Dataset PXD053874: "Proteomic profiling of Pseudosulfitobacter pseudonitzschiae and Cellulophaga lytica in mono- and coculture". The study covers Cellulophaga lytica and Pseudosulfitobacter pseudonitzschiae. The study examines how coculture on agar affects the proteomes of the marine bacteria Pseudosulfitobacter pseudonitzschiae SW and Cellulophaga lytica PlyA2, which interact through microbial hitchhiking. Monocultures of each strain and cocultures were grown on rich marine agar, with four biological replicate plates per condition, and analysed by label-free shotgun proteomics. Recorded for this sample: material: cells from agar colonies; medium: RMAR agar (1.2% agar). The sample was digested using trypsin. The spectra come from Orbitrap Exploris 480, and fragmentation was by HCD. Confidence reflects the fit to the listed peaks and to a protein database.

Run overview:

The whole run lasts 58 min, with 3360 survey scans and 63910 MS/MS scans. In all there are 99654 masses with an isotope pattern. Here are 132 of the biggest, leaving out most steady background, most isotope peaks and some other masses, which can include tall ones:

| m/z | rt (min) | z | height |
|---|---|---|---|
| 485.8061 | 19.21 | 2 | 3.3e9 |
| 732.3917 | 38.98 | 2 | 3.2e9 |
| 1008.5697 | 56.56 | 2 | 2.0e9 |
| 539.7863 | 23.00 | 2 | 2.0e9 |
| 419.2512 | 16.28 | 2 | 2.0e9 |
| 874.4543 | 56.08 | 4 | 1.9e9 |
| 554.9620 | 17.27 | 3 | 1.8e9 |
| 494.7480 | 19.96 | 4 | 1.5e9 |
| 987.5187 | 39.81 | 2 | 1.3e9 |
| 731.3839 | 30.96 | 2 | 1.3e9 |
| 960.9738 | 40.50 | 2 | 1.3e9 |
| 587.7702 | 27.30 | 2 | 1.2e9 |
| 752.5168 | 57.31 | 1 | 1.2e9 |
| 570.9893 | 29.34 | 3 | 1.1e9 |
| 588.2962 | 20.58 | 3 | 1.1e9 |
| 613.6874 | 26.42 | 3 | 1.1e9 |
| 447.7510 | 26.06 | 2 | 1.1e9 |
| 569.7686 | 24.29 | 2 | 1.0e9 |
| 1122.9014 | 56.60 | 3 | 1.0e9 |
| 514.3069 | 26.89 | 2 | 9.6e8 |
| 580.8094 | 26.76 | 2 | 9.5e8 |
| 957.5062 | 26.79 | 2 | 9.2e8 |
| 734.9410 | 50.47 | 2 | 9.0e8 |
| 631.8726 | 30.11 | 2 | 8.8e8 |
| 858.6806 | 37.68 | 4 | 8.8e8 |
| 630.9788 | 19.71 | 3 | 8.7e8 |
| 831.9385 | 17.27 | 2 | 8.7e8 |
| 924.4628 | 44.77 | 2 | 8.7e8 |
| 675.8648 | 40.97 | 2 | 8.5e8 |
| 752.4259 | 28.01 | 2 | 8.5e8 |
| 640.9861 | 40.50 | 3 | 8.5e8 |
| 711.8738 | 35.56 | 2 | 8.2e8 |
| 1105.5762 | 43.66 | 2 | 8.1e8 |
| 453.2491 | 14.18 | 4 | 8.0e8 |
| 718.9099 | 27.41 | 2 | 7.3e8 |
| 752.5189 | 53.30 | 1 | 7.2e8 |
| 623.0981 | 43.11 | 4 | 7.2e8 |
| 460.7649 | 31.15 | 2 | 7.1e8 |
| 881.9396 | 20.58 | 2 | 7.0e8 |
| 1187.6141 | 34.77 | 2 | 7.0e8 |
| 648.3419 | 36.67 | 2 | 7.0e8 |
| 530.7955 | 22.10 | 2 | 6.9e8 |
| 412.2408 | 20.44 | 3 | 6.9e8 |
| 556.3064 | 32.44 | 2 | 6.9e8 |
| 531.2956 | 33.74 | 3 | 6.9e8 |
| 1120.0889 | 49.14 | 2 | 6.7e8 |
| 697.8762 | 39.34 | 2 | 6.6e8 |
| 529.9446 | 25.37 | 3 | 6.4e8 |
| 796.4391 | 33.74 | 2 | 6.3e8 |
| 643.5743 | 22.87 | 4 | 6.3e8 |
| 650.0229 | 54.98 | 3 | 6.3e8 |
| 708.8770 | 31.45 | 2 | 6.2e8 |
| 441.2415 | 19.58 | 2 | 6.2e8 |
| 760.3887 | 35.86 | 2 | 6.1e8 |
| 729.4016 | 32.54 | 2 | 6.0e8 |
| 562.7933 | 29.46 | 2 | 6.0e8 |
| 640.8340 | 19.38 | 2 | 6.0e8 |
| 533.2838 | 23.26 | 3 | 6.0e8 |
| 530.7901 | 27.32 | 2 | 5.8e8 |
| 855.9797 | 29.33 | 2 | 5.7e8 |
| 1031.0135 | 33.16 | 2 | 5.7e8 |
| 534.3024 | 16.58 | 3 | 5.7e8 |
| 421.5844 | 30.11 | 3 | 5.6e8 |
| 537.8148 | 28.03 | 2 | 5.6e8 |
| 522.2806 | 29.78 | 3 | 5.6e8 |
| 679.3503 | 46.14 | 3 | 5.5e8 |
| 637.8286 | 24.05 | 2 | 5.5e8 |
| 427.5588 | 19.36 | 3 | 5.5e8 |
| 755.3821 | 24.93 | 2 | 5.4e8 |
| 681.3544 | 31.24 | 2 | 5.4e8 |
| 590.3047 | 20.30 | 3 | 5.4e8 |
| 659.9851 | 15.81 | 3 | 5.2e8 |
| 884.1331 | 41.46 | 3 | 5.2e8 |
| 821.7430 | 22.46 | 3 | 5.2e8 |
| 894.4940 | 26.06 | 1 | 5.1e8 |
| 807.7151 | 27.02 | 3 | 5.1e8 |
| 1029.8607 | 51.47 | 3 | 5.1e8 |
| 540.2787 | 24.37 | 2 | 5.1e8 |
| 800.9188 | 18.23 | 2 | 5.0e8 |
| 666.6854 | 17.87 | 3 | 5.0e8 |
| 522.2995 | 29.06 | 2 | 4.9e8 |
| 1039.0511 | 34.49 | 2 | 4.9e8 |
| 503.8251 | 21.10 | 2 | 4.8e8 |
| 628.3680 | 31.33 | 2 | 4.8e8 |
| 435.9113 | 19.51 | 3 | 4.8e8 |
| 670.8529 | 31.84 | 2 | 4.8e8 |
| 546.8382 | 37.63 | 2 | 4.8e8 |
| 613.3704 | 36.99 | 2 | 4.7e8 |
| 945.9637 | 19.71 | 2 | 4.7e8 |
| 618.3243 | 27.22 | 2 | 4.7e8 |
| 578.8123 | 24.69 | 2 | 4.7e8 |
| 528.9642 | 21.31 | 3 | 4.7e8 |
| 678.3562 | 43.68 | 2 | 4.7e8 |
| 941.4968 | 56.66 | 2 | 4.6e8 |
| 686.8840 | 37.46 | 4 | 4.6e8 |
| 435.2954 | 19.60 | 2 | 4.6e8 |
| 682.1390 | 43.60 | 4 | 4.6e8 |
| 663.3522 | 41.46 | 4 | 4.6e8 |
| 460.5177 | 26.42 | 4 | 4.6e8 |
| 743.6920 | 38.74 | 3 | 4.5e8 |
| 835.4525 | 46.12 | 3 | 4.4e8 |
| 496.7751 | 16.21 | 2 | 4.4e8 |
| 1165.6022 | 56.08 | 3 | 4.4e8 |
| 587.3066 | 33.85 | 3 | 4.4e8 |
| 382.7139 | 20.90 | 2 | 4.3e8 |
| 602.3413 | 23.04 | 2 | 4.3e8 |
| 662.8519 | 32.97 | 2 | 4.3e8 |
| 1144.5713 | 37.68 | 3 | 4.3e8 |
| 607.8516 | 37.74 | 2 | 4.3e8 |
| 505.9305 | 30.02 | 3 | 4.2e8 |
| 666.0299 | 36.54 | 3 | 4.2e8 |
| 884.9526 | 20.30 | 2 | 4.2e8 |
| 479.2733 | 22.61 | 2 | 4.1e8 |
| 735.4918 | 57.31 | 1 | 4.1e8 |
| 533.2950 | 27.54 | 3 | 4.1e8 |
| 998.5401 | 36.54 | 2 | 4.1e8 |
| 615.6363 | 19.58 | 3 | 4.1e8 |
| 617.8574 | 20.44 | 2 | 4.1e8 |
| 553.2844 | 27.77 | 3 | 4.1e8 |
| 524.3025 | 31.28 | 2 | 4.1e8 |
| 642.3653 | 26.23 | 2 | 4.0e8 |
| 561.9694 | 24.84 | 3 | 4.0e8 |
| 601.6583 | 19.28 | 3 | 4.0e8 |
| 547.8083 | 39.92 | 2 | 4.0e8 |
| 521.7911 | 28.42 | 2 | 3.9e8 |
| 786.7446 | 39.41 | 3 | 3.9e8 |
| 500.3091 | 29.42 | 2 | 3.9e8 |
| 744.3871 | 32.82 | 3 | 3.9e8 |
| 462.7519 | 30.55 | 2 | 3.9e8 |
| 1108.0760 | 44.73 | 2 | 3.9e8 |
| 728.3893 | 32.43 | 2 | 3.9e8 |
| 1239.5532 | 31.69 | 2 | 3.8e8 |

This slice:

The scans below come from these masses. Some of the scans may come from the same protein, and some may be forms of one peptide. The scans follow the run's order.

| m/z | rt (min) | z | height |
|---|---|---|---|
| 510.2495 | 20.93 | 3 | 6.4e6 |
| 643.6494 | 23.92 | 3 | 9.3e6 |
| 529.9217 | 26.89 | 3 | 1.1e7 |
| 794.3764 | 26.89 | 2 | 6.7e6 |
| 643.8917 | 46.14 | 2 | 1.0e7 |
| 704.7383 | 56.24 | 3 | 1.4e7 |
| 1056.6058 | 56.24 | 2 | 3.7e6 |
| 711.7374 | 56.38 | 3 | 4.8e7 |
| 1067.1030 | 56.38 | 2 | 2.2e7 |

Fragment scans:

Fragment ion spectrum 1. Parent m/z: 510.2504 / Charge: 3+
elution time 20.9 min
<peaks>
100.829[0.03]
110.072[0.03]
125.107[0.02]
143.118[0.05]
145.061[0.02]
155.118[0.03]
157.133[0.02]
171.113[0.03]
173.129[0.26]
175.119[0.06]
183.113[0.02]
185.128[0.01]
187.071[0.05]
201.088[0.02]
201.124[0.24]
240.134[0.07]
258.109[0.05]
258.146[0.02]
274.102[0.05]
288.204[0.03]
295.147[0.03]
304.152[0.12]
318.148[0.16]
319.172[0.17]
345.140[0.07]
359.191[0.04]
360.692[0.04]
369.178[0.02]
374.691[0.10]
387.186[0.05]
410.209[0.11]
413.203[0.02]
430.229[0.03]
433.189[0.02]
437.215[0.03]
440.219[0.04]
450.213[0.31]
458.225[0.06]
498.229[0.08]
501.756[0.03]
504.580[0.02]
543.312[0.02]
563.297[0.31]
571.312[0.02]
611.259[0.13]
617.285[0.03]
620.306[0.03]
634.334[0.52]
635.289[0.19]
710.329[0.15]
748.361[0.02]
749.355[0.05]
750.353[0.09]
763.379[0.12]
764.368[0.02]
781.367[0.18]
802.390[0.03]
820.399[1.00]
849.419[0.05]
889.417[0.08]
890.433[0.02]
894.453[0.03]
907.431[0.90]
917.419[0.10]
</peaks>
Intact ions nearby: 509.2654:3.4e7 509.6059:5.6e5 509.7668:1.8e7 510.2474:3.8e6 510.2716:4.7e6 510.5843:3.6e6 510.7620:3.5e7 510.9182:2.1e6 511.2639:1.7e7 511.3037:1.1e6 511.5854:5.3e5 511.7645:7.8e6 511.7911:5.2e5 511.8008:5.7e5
Peak annotations: {"imm(H)": 110.072, "y1": 175.119, "b5++": 318.148, "b6++": 374.691, "b7++": 410.209, "y3": 437.215, "b4": 498.229, "p-NH3+++": 504.580, "y4": 611.259, "b5-H2O": 617.285, "b10++": 620.306, "b5": 635.289, "y5": 710.329, "y6": 781.367, "b7-NH3": 802.390, "y7": 894.453}
Peptide candidates: {"ERPDHLAVC[+71.0371]FDR": "fairly confident, 90%"}
Source protein: DNA polymerase I (polA, F0RC33)
Further peaks fit a co-eluting peptide: LSGEALMGSR (2+), giving b2 201.124, b3 258.146, y3 319.172, b4 387.186, y4 450.213, b5 458.225, y5 563.297, b6 571.312, y6 634.334, y7 763.379, y8 820.399, y9 907.431

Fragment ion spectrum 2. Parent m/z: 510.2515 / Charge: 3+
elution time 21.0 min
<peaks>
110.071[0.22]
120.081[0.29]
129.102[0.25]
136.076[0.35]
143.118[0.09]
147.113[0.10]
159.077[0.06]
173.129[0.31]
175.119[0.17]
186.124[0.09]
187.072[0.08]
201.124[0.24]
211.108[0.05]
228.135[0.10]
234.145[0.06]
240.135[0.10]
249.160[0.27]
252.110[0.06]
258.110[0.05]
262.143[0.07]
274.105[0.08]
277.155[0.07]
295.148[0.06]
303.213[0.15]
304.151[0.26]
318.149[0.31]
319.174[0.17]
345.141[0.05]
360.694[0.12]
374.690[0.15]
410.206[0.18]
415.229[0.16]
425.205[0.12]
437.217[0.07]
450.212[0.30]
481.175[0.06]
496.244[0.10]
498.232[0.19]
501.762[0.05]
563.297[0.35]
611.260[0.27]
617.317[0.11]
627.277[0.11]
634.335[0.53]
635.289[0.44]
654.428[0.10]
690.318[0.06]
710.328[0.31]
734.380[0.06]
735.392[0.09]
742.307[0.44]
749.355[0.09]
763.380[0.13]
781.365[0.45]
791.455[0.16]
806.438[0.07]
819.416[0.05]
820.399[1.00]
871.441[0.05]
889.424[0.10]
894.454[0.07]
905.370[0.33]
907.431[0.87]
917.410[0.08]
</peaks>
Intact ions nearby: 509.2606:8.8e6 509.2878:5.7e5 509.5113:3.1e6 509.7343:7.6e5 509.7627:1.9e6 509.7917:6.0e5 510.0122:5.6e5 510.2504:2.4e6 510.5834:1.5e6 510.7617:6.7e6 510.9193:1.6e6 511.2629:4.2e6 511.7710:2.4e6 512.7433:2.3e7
Same precursor as scan 1 and at about the same time. The peaks in common include that scan's b6++, b7++, y1, y3, y4, y5, y6 and y7.
Peak annotations: {"imm(H)": 110.071, "imm(F)": 120.081, "y1": 175.119, "b5++": 318.149, "b6++": 374.690, "b7++": 410.206, "y3": 437.217, "b4": 498.232, "y4": 611.260, "b5": 635.289, "y5": 710.328, "y6": 781.365, "b7": 819.416, "y7": 894.454}
Peptide candidates: {"ERPDHLAVC[+71.0371]FDR": "fairly confident, 90%"}
Source protein: DNA polymerase I (polA, F0RC33)
Further peaks fit a co-eluting peptide: LSGEALMGSR (2+), giving b2 201.124, y3 319.174, y4 450.212, y5 563.297, y6 634.335, y7 763.380, y8 820.399, y9 907.431

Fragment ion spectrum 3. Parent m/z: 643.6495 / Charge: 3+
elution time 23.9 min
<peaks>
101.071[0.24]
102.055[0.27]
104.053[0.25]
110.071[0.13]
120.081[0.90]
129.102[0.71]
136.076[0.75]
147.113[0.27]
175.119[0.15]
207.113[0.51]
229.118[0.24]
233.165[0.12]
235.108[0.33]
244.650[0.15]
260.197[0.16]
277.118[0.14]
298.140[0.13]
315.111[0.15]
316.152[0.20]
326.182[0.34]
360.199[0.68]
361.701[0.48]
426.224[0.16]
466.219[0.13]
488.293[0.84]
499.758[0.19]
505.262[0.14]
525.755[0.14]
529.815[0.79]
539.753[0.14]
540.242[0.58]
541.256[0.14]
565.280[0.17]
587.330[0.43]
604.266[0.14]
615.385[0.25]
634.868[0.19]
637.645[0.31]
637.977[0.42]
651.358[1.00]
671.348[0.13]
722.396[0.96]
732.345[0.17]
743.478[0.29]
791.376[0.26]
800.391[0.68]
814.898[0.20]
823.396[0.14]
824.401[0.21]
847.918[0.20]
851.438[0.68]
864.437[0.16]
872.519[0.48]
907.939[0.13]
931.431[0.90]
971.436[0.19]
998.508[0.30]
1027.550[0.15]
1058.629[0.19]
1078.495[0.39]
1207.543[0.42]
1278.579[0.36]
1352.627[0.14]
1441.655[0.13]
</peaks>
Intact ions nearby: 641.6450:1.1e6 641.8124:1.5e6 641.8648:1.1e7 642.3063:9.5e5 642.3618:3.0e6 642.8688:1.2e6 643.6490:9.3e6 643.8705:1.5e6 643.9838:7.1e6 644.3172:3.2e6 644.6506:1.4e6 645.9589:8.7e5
Peak annotations: {"imm(E)": 102.055, "imm(M)": 104.053, "imm(F)": 120.081, "imm(Y)": 136.076, "y1": 175.119, "internal AY-CO": 207.113, "internal VE": 229.118, "internal AY": 235.108, "y4++": 244.650, "internal FE": 277.118, "y5++": 326.182, "y3": 360.199, "y6++": 361.701, "y7++": 426.224, "b9++": 466.219, "y4": 488.293, "y8++": 499.758, "b10++": 539.753, "y9++": 565.280, "p-H2O+++": 637.645, "p-NH3+++": 637.977, "y5": 651.358, "b7": 671.348, "y6": 722.396, "b8": 800.391, "y13++": 814.898, "y7": 851.438, "y14++": 864.437, "y15++": 907.939, "b9": 931.431, "y8": 998.508, "b10": 1078.495, "b11": 1207.543, "b12": 1278.579, "b13": 1441.655}
Peptide candidates: {"GGSVDRVEMFEAYKANR": "confident, 99%"}
Source protein: DNA polymerase I (polA, F0RC33)

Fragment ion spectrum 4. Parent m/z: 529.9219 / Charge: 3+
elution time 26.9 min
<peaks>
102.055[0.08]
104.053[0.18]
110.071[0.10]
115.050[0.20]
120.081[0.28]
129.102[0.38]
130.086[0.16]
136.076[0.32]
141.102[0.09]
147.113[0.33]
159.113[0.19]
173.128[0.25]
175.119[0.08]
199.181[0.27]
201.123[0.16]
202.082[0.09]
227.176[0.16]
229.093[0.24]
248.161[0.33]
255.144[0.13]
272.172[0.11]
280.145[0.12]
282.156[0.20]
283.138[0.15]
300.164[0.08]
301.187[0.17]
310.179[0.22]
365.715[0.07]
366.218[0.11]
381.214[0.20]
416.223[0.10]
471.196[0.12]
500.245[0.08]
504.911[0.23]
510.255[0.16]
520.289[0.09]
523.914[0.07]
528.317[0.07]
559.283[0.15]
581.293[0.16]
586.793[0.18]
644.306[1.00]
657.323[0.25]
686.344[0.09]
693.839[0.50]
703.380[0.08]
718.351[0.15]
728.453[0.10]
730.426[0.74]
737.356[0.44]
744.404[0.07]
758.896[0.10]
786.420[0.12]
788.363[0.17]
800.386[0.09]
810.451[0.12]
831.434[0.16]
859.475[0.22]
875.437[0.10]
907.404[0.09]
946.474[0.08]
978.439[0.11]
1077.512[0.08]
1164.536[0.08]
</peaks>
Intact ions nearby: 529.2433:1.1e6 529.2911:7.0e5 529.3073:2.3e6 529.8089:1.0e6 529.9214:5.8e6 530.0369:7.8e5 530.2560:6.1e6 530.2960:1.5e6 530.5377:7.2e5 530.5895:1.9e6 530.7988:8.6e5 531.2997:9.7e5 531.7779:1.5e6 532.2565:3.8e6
Compared with scan 3, the neutral mass is about 341.18 Da lighter. The peaks in common include that scan's b8. Shifted by that mass: scan 3's y4 to 147.113 (y1 here), y5 to 310.179 (y2 here), y6 to 381.214 (y3 here), y7 to 510.255 (y4 here), y8 to 657.323 (y5 here).
Peak annotations: {"imm(E)": 102.055, "imm(M)": 104.053, "b2": 115.050, "imm(F)": 120.081, "y1-H2O": 129.102, "y1-NH3": 130.086, "imm(Y)": 136.076, "y1": 147.113, "b3": 202.082, "b4-H2O": 283.138, "y2": 310.179, "y3": 381.214, "internal DRVE": 500.245, "y4": 510.255, "p-H2O+++": 523.914, "y9++": 586.793, "y10++": 644.306, "y5": 657.323, "y11++": 693.839, "y12++": 737.356, "y6": 788.363, "b8": 800.386}
Peptide candidates: {"GGSVDRVEMFEAYK": "confident, 99%"}
Source protein: DNA polymerase I (polA, F0RC33)

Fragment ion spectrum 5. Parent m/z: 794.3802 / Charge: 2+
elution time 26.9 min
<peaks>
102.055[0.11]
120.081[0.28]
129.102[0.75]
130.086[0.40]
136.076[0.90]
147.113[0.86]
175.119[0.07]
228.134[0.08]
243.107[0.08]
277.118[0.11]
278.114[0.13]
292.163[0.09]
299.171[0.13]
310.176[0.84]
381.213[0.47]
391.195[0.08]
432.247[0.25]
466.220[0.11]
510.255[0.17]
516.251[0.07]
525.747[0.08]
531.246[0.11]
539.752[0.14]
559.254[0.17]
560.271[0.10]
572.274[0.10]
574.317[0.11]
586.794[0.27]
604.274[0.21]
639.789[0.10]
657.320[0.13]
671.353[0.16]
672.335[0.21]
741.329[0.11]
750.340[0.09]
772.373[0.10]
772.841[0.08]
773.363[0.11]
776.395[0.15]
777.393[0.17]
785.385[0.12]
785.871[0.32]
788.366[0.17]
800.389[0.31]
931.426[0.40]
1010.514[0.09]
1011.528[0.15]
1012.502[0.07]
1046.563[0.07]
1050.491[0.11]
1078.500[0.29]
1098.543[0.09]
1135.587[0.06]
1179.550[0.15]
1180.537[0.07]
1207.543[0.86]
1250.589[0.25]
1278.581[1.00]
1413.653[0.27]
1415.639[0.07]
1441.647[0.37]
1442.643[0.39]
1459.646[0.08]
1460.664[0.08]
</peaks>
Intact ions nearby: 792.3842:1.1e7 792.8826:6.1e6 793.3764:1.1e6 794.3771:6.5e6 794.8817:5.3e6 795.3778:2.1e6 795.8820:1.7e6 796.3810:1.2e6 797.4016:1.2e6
The same neutral mass as scan 4, in a different charge state and at about the same time. Recurring here: that scan's b8, y1, y2, y3, y4, y5, y6 and y9++.
Peak annotations: {"imm(E)": 102.055, "imm(F)": 120.081, "y1-H2O": 129.102, "y1-NH3": 130.086, "imm(Y)": 136.076, "y1": 147.113, "internal FE": 277.118, "y2-H2O": 292.163, "y2": 310.176, "y3": 381.213, "b9++": 466.220, "y4": 510.255, "b10-NH3++": 531.246, "b10++": 539.752, "b6": 572.274, "y9++": 586.794, "b11++": 604.274, "b12++": 639.789, "y5": 657.320, "b7": 671.353, "p-NH3++": 785.871, "y6": 788.366, "b8": 800.389, "b9": 931.426, "b10": 1078.500, "a11": 1179.550, "b11": 1207.543, "a12": 1250.589, "b12": 1278.581, "a13": 1413.653, "b13": 1441.647, "b13 isotope": 1442.643}
Peptide candidates: {"GGSVDRVEMFEAYK": "confident, 99%"}
Source protein: DNA polymerase I (polA, F0RC33)

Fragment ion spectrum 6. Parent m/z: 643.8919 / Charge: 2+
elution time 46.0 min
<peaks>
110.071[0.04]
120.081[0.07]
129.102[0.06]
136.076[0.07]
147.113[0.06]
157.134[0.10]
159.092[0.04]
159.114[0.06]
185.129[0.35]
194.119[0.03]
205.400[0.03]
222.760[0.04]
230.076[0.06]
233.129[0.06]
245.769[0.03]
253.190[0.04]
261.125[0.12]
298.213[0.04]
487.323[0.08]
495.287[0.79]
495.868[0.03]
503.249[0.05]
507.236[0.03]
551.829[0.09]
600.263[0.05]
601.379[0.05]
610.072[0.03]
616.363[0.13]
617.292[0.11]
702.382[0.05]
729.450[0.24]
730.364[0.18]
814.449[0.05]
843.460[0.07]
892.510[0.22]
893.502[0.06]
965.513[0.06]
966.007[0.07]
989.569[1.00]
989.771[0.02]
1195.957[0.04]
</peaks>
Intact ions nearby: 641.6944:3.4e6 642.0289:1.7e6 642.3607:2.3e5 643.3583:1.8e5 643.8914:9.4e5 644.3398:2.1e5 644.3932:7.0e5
Peak annotations: {"y1-H2O": 129.102, "imm(Y)": 136.076, "y1": 147.113, "a2": 157.134, "b2": 185.129, "internal PY-CO": 233.129, "internal PY": 261.125, "b3": 298.213, "y4": 487.323, "y8++": 495.287, "internal PYIE": 503.249, "y9++": 551.829, "y5": 616.363, "internal PYIEN": 617.292, "y6": 729.450, "y7": 892.510, "y8": 989.569}
Peptide candidates: {"LAIPYIENILK": "confident, 99%"}
Source protein: DNA polymerase I (polA, F0RC33)

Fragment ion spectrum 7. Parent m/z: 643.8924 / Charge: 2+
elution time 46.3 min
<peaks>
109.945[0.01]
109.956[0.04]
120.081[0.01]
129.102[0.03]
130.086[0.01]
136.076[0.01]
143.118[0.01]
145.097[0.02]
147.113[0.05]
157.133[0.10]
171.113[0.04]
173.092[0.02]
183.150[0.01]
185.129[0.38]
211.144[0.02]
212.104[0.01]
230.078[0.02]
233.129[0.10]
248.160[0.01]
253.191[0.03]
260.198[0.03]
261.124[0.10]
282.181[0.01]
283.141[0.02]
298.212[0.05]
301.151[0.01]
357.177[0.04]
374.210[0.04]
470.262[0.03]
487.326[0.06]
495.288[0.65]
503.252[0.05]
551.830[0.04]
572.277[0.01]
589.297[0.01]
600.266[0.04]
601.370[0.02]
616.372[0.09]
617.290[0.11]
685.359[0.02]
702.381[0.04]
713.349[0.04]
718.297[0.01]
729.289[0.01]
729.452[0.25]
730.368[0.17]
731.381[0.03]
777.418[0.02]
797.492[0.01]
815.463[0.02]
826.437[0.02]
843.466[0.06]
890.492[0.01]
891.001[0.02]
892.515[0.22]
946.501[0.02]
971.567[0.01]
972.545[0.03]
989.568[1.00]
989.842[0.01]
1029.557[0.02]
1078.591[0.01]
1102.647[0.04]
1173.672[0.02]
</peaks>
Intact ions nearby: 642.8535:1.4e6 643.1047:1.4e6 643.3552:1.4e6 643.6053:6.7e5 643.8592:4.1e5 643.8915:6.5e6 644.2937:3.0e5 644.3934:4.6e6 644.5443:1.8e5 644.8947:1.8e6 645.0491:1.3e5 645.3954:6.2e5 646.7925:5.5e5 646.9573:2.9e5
Same precursor as scan 6 and at about the same time. Shared peaks include that scan's y1, y4, y5, y6, y7, y8, y8++ and y9++.
Peak annotations: {"y1-H2O": 129.102, "y1-NH3": 130.086, "imm(Y)": 136.076, "y1": 147.113, "a2": 157.133, "internal IP-CO": 183.150, "b2": 185.129, "internal IP": 211.144, "internal PY-CO": 233.129, "y2": 260.198, "internal PY": 261.124, "internal AIP": 282.181, "b3": 298.212, "internal IEN": 357.177, "internal IPY": 374.210, "internal IENI": 470.262, "y4": 487.326, "y8++": 495.288, "internal PYIE": 503.252, "y9++": 551.830, "y5": 616.372, "internal PYIEN": 617.290, "y6": 729.452, "y7": 892.515, "y8-H2O": 971.567, "y8-NH3": 972.545, "y8": 989.568, "y9": 1102.647}
Peptide candidates: {"LAIPYIENILK": "confident, 99%"}
Source protein: DNA polymerase I (polA, F0RC33)

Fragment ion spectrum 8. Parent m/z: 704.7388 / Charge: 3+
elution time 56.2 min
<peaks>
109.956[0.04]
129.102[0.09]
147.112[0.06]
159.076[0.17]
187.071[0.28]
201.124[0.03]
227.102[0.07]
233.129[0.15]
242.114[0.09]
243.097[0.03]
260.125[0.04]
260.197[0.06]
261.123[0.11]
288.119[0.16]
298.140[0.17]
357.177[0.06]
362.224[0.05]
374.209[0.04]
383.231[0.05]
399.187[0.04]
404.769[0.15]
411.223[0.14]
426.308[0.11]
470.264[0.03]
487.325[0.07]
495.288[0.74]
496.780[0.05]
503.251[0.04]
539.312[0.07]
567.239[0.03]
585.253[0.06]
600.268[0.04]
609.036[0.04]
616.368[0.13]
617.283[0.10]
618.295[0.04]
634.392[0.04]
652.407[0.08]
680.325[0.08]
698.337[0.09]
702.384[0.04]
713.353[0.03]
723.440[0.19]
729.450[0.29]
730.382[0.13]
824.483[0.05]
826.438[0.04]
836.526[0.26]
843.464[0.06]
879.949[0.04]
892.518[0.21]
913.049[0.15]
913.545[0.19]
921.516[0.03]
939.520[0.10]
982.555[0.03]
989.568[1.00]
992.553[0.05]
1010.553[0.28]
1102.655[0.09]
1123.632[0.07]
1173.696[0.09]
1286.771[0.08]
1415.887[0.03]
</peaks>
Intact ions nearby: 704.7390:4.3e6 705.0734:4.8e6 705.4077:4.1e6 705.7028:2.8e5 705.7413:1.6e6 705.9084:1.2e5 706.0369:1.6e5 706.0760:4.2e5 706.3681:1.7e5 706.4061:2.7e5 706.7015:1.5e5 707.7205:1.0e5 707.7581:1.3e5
Compared with scan 7, this peptide measures about 825.42 Da heavier. Recurring here: scan 7's y2, y4, y5, y6, y7, y8, y8++ and y9. Shifted by that mass: that scan's b2 to 1010.553 (b10 here), b3 to 1123.632 (b11 here).
Peak annotations: {"y1-H2O": 129.102, "y1": 147.112, "a2": 159.076, "b2": 187.071, "internal PE": 227.102, "internal PY-CO": 233.129, "a3": 260.125, "y2": 260.197, "internal PY": 261.123, "b3": 288.119, "internal PEA": 298.140, "internal IEN": 357.177, "internal IPY": 374.209, "internal ATPE": 399.187, "internal PEAI": 411.223, "internal AIKL": 426.308, "b9++": 470.264, "y4": 487.325, "y8++": 495.288, "b10-H2O++": 496.780, "internal PYIE": 503.251, "b6-H2O": 567.239, "b6": 585.253, "y16+++": 609.036, "y5": 616.368, "internal PEAIKL": 652.407, "b7-H2O": 680.325, "b7": 698.337, "y6": 729.450, "internal PYIENI": 730.382, "b8": 826.438, "y7": 892.518, "y16++": 913.049, "y16++ isotope": 913.545, "b9-H2O": 921.516, "b9": 939.520, "a10": 982.555, "y8": 989.568, "b10-H2O": 992.553, "b10": 1010.553, "y9": 1102.655, "b11": 1123.632, "y10": 1173.696, "y11": 1286.771}
Peptide candidates: {"DATPEAIKLAIPYIENILK": "confident, 99%"}
Source protein: DNA polymerase I (polA, F0RC33)

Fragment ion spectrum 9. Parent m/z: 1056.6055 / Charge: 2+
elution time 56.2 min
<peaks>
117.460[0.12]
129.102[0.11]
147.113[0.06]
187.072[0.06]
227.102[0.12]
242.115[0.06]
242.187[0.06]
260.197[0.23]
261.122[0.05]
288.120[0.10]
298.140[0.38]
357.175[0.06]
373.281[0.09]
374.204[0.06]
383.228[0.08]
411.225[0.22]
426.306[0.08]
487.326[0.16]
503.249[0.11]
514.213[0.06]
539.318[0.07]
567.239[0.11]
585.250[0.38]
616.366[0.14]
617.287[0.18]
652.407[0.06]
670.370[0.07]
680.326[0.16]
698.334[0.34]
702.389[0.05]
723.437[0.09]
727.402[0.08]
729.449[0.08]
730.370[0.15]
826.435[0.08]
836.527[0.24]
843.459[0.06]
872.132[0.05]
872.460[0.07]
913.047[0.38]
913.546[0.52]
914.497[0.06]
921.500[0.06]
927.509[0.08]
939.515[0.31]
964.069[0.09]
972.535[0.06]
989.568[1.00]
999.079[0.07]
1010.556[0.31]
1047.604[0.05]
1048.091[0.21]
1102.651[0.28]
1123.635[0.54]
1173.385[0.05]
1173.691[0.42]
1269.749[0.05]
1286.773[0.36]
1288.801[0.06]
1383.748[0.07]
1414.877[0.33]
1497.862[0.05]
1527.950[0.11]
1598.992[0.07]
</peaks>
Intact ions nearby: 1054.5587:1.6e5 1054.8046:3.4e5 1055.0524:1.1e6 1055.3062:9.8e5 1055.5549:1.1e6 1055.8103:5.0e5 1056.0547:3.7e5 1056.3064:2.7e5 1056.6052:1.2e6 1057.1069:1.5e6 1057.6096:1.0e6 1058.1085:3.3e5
The same neutral mass as scan 8, in a different charge state and at about the same time. Recurring here: that scan's y4, y5, y6, y8, y9, y10, y11 and y16++.
Peak annotations: {"y1-H2O": 129.102, "y1": 147.113, "b2": 187.072, "internal PE": 227.102, "y2-H2O": 242.187, "y2": 260.197, "internal PY": 261.122, "b3": 288.120, "internal PEA": 298.140, "internal IEN": 357.175, "y3": 373.281, "internal PEAI": 411.225, "internal AIKL": 426.306, "y4": 487.326, "internal PYIE": 503.249, "b5": 514.213, "internal PEAIK": 539.318, "b6-H2O": 567.239, "b6": 585.250, "y5": 616.366, "internal PEAIKL": 652.407, "b7-H2O": 680.326, "b7": 698.334, "y6": 729.449, "b8": 826.435, "y16++": 913.047, "y16++ isotope": 913.546, "b9-H2O": 921.500, "b9": 939.515, "y8-NH3": 972.535, "y8": 989.568, "y18++": 999.079, "b10": 1010.556, "p-H2O++": 1047.604, "p-NH3++": 1048.091, "y9": 1102.651, "b11": 1123.635, "y10": 1173.691, "y11-NH3": 1269.749, "y11": 1286.773, "b13": 1383.748, "y12": 1414.877, "y13": 1527.950, "y14": 1598.992}
Peptide candidates: {"DATPEAIKLAIPYIENILK": "confident, 99%"}
Source protein: DNA polymerase I (polA, F0RC33)

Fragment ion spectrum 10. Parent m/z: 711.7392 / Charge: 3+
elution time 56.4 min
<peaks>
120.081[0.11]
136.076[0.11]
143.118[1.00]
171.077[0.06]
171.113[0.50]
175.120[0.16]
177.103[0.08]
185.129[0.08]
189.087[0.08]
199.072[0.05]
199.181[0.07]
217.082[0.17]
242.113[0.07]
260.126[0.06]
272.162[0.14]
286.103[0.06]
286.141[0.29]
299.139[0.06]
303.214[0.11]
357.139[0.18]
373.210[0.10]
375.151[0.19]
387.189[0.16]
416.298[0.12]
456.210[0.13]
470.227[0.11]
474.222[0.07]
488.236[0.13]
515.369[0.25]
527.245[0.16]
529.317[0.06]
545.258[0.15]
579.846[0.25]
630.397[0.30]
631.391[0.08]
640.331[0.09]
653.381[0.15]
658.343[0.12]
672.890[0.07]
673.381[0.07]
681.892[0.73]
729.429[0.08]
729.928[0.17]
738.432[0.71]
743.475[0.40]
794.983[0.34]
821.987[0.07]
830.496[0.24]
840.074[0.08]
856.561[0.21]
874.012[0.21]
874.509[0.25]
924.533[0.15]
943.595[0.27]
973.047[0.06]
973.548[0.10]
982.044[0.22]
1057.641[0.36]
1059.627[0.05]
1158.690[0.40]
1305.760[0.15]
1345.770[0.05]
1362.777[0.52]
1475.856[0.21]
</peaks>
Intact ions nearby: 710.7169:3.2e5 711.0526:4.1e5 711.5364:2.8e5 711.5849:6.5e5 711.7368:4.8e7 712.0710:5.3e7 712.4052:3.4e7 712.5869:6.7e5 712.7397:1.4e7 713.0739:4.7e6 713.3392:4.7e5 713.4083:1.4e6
Peak annotations: {"imm(F)": 120.081, "a2": 143.118, "internal TS-H2O": 171.077, "b2": 171.113, "y1": 175.120, "internal AI": 185.129, "internal TS": 189.087, "internal DT-H2O": 199.072, "internal DT": 217.082, "internal TSA-H2O": 242.113, "internal TSA": 260.126, "internal SAI": 272.162, "b3": 286.141, "y2": 303.214, "internal TSAI": 373.210, "internal DTSA": 375.151, "b4": 387.189, "y3": 416.298, "b5-H2O": 456.210, "b5": 474.222, "y4": 515.369, "b6-H2O": 527.245, "y9++": 529.317, "b6": 545.258, "y10++": 579.846, "y5": 630.397, "b7-H2O": 640.331, "y11++": 653.381, "b7": 658.343, "y12-H2O++": 672.890, "y12-NH3++": 673.381, "y12++": 681.892, "y13-H2O++": 729.429, "y13-NH3++": 729.928, "y13++": 738.432, "y6": 743.475, "y14++": 794.983, "y15-NH3++": 821.987, "y15++": 830.496, "y7": 856.561, "y16++": 874.012, "y16++ isotope": 874.509, "y17++": 924.533, "y8": 943.595, "y18-H2O++": 973.047, "y18-H2O++ isotope": 973.548, "y18++": 982.044, "y9": 1057.641, "y10": 1158.690, "y11": 1305.760, "y12": 1362.777, "y13": 1475.856}
Peptide candidates: {"GLDTSAILGFTNSLLDVIKR": "confident, 99%"}
Source protein: DNA polymerase I (polA, F0RC33)

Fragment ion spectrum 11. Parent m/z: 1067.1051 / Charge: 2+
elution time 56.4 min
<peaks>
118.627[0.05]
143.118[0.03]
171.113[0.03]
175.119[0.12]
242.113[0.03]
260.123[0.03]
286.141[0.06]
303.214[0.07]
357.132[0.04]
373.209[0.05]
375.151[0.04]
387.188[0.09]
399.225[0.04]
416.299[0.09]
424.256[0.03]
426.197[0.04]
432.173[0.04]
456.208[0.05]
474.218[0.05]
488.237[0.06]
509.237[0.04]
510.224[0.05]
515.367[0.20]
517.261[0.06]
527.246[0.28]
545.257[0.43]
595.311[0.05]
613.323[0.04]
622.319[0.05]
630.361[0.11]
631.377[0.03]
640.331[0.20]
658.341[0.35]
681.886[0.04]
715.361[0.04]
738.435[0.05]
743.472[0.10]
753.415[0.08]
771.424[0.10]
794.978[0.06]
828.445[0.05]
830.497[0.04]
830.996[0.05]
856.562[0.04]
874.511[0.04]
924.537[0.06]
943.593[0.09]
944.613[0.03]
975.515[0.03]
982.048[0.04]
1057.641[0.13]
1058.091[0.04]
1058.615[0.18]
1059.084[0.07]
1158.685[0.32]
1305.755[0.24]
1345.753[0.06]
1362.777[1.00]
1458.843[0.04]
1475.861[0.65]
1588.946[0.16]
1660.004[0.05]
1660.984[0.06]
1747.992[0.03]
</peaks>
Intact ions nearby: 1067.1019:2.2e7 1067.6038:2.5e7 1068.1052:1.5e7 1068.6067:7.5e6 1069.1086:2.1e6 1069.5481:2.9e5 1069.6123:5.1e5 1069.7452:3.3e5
Same neutral mass as scan 10, in a different charge state and at about the same time. Shared peaks include that scan's y12, y12++, y13, y13++, y14++, y15++, y17++ and y18++.
Peak annotations: {"a2": 143.118, "b2": 171.113, "y1": 175.119, "internal TSA-H2O": 242.113, "internal TSA": 260.123, "b3": 286.141, "y2": 303.214, "internal TSAI": 373.209, "internal DTSA": 375.151, "b4": 387.188, "y3": 416.299, "b5-H2O": 456.208, "b5": 474.218, "y4": 515.367, "a6": 517.261, "b6-H2O": 527.246, "b6": 545.257, "b7-H2O": 640.331, "b7": 658.341, "y12++": 681.886, "y13++": 738.435, "y6": 743.472, "b8-H2O": 753.415, "b8": 771.424, "y14++": 794.978, "b9": 828.445, "y15++": 830.497, "y15++ isotope": 830.996, "y7": 856.562, "y17++": 924.537, "y8": 943.593, "b10": 975.515, "y18++": 982.048, "y9": 1057.641, "p-H2O++": 1058.091, "y10": 1158.685, "y11": 1305.755, "y12-NH3": 1345.753, "y12": 1362.777, "y13-NH3": 1458.843, "y13": 1475.861, "y14": 1588.946}
Peptide candidates: {"GLDTSAILGFTNSLLDVIKR": "confident, 99%"}
Source protein: DNA polymerase I (polA, F0RC33)

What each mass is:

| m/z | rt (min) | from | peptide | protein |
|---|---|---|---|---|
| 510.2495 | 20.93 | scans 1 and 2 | ERPDHLAVC[+71.0371]FDR | polA |
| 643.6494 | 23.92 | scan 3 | GGSVDRVEMFEAYKANR | polA |
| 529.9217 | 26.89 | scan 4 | GGSVDRVEMFEAYK | polA |
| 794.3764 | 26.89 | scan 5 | GGSVDRVEMFEAYK | polA |
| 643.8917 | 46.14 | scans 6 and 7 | LAIPYIENILK | polA |
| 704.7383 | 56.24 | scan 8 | DATPEAIKLAIPYIENILK | polA |
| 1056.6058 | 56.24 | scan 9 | DATPEAIKLAIPYIENILK | polA |
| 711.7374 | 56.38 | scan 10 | GLDTSAILGFTNSLLDVIKR | polA |
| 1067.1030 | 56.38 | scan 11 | GLDTSAILGFTNSLLDVIKR | polA |

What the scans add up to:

- Scans 1, 2, 3, 4, 5, 6, 7, 8, 9, 10 and 11: 6 peptides of DNA polymerase I (polA, F0RC33). These scans cover residues 33-100 of its 946 residues.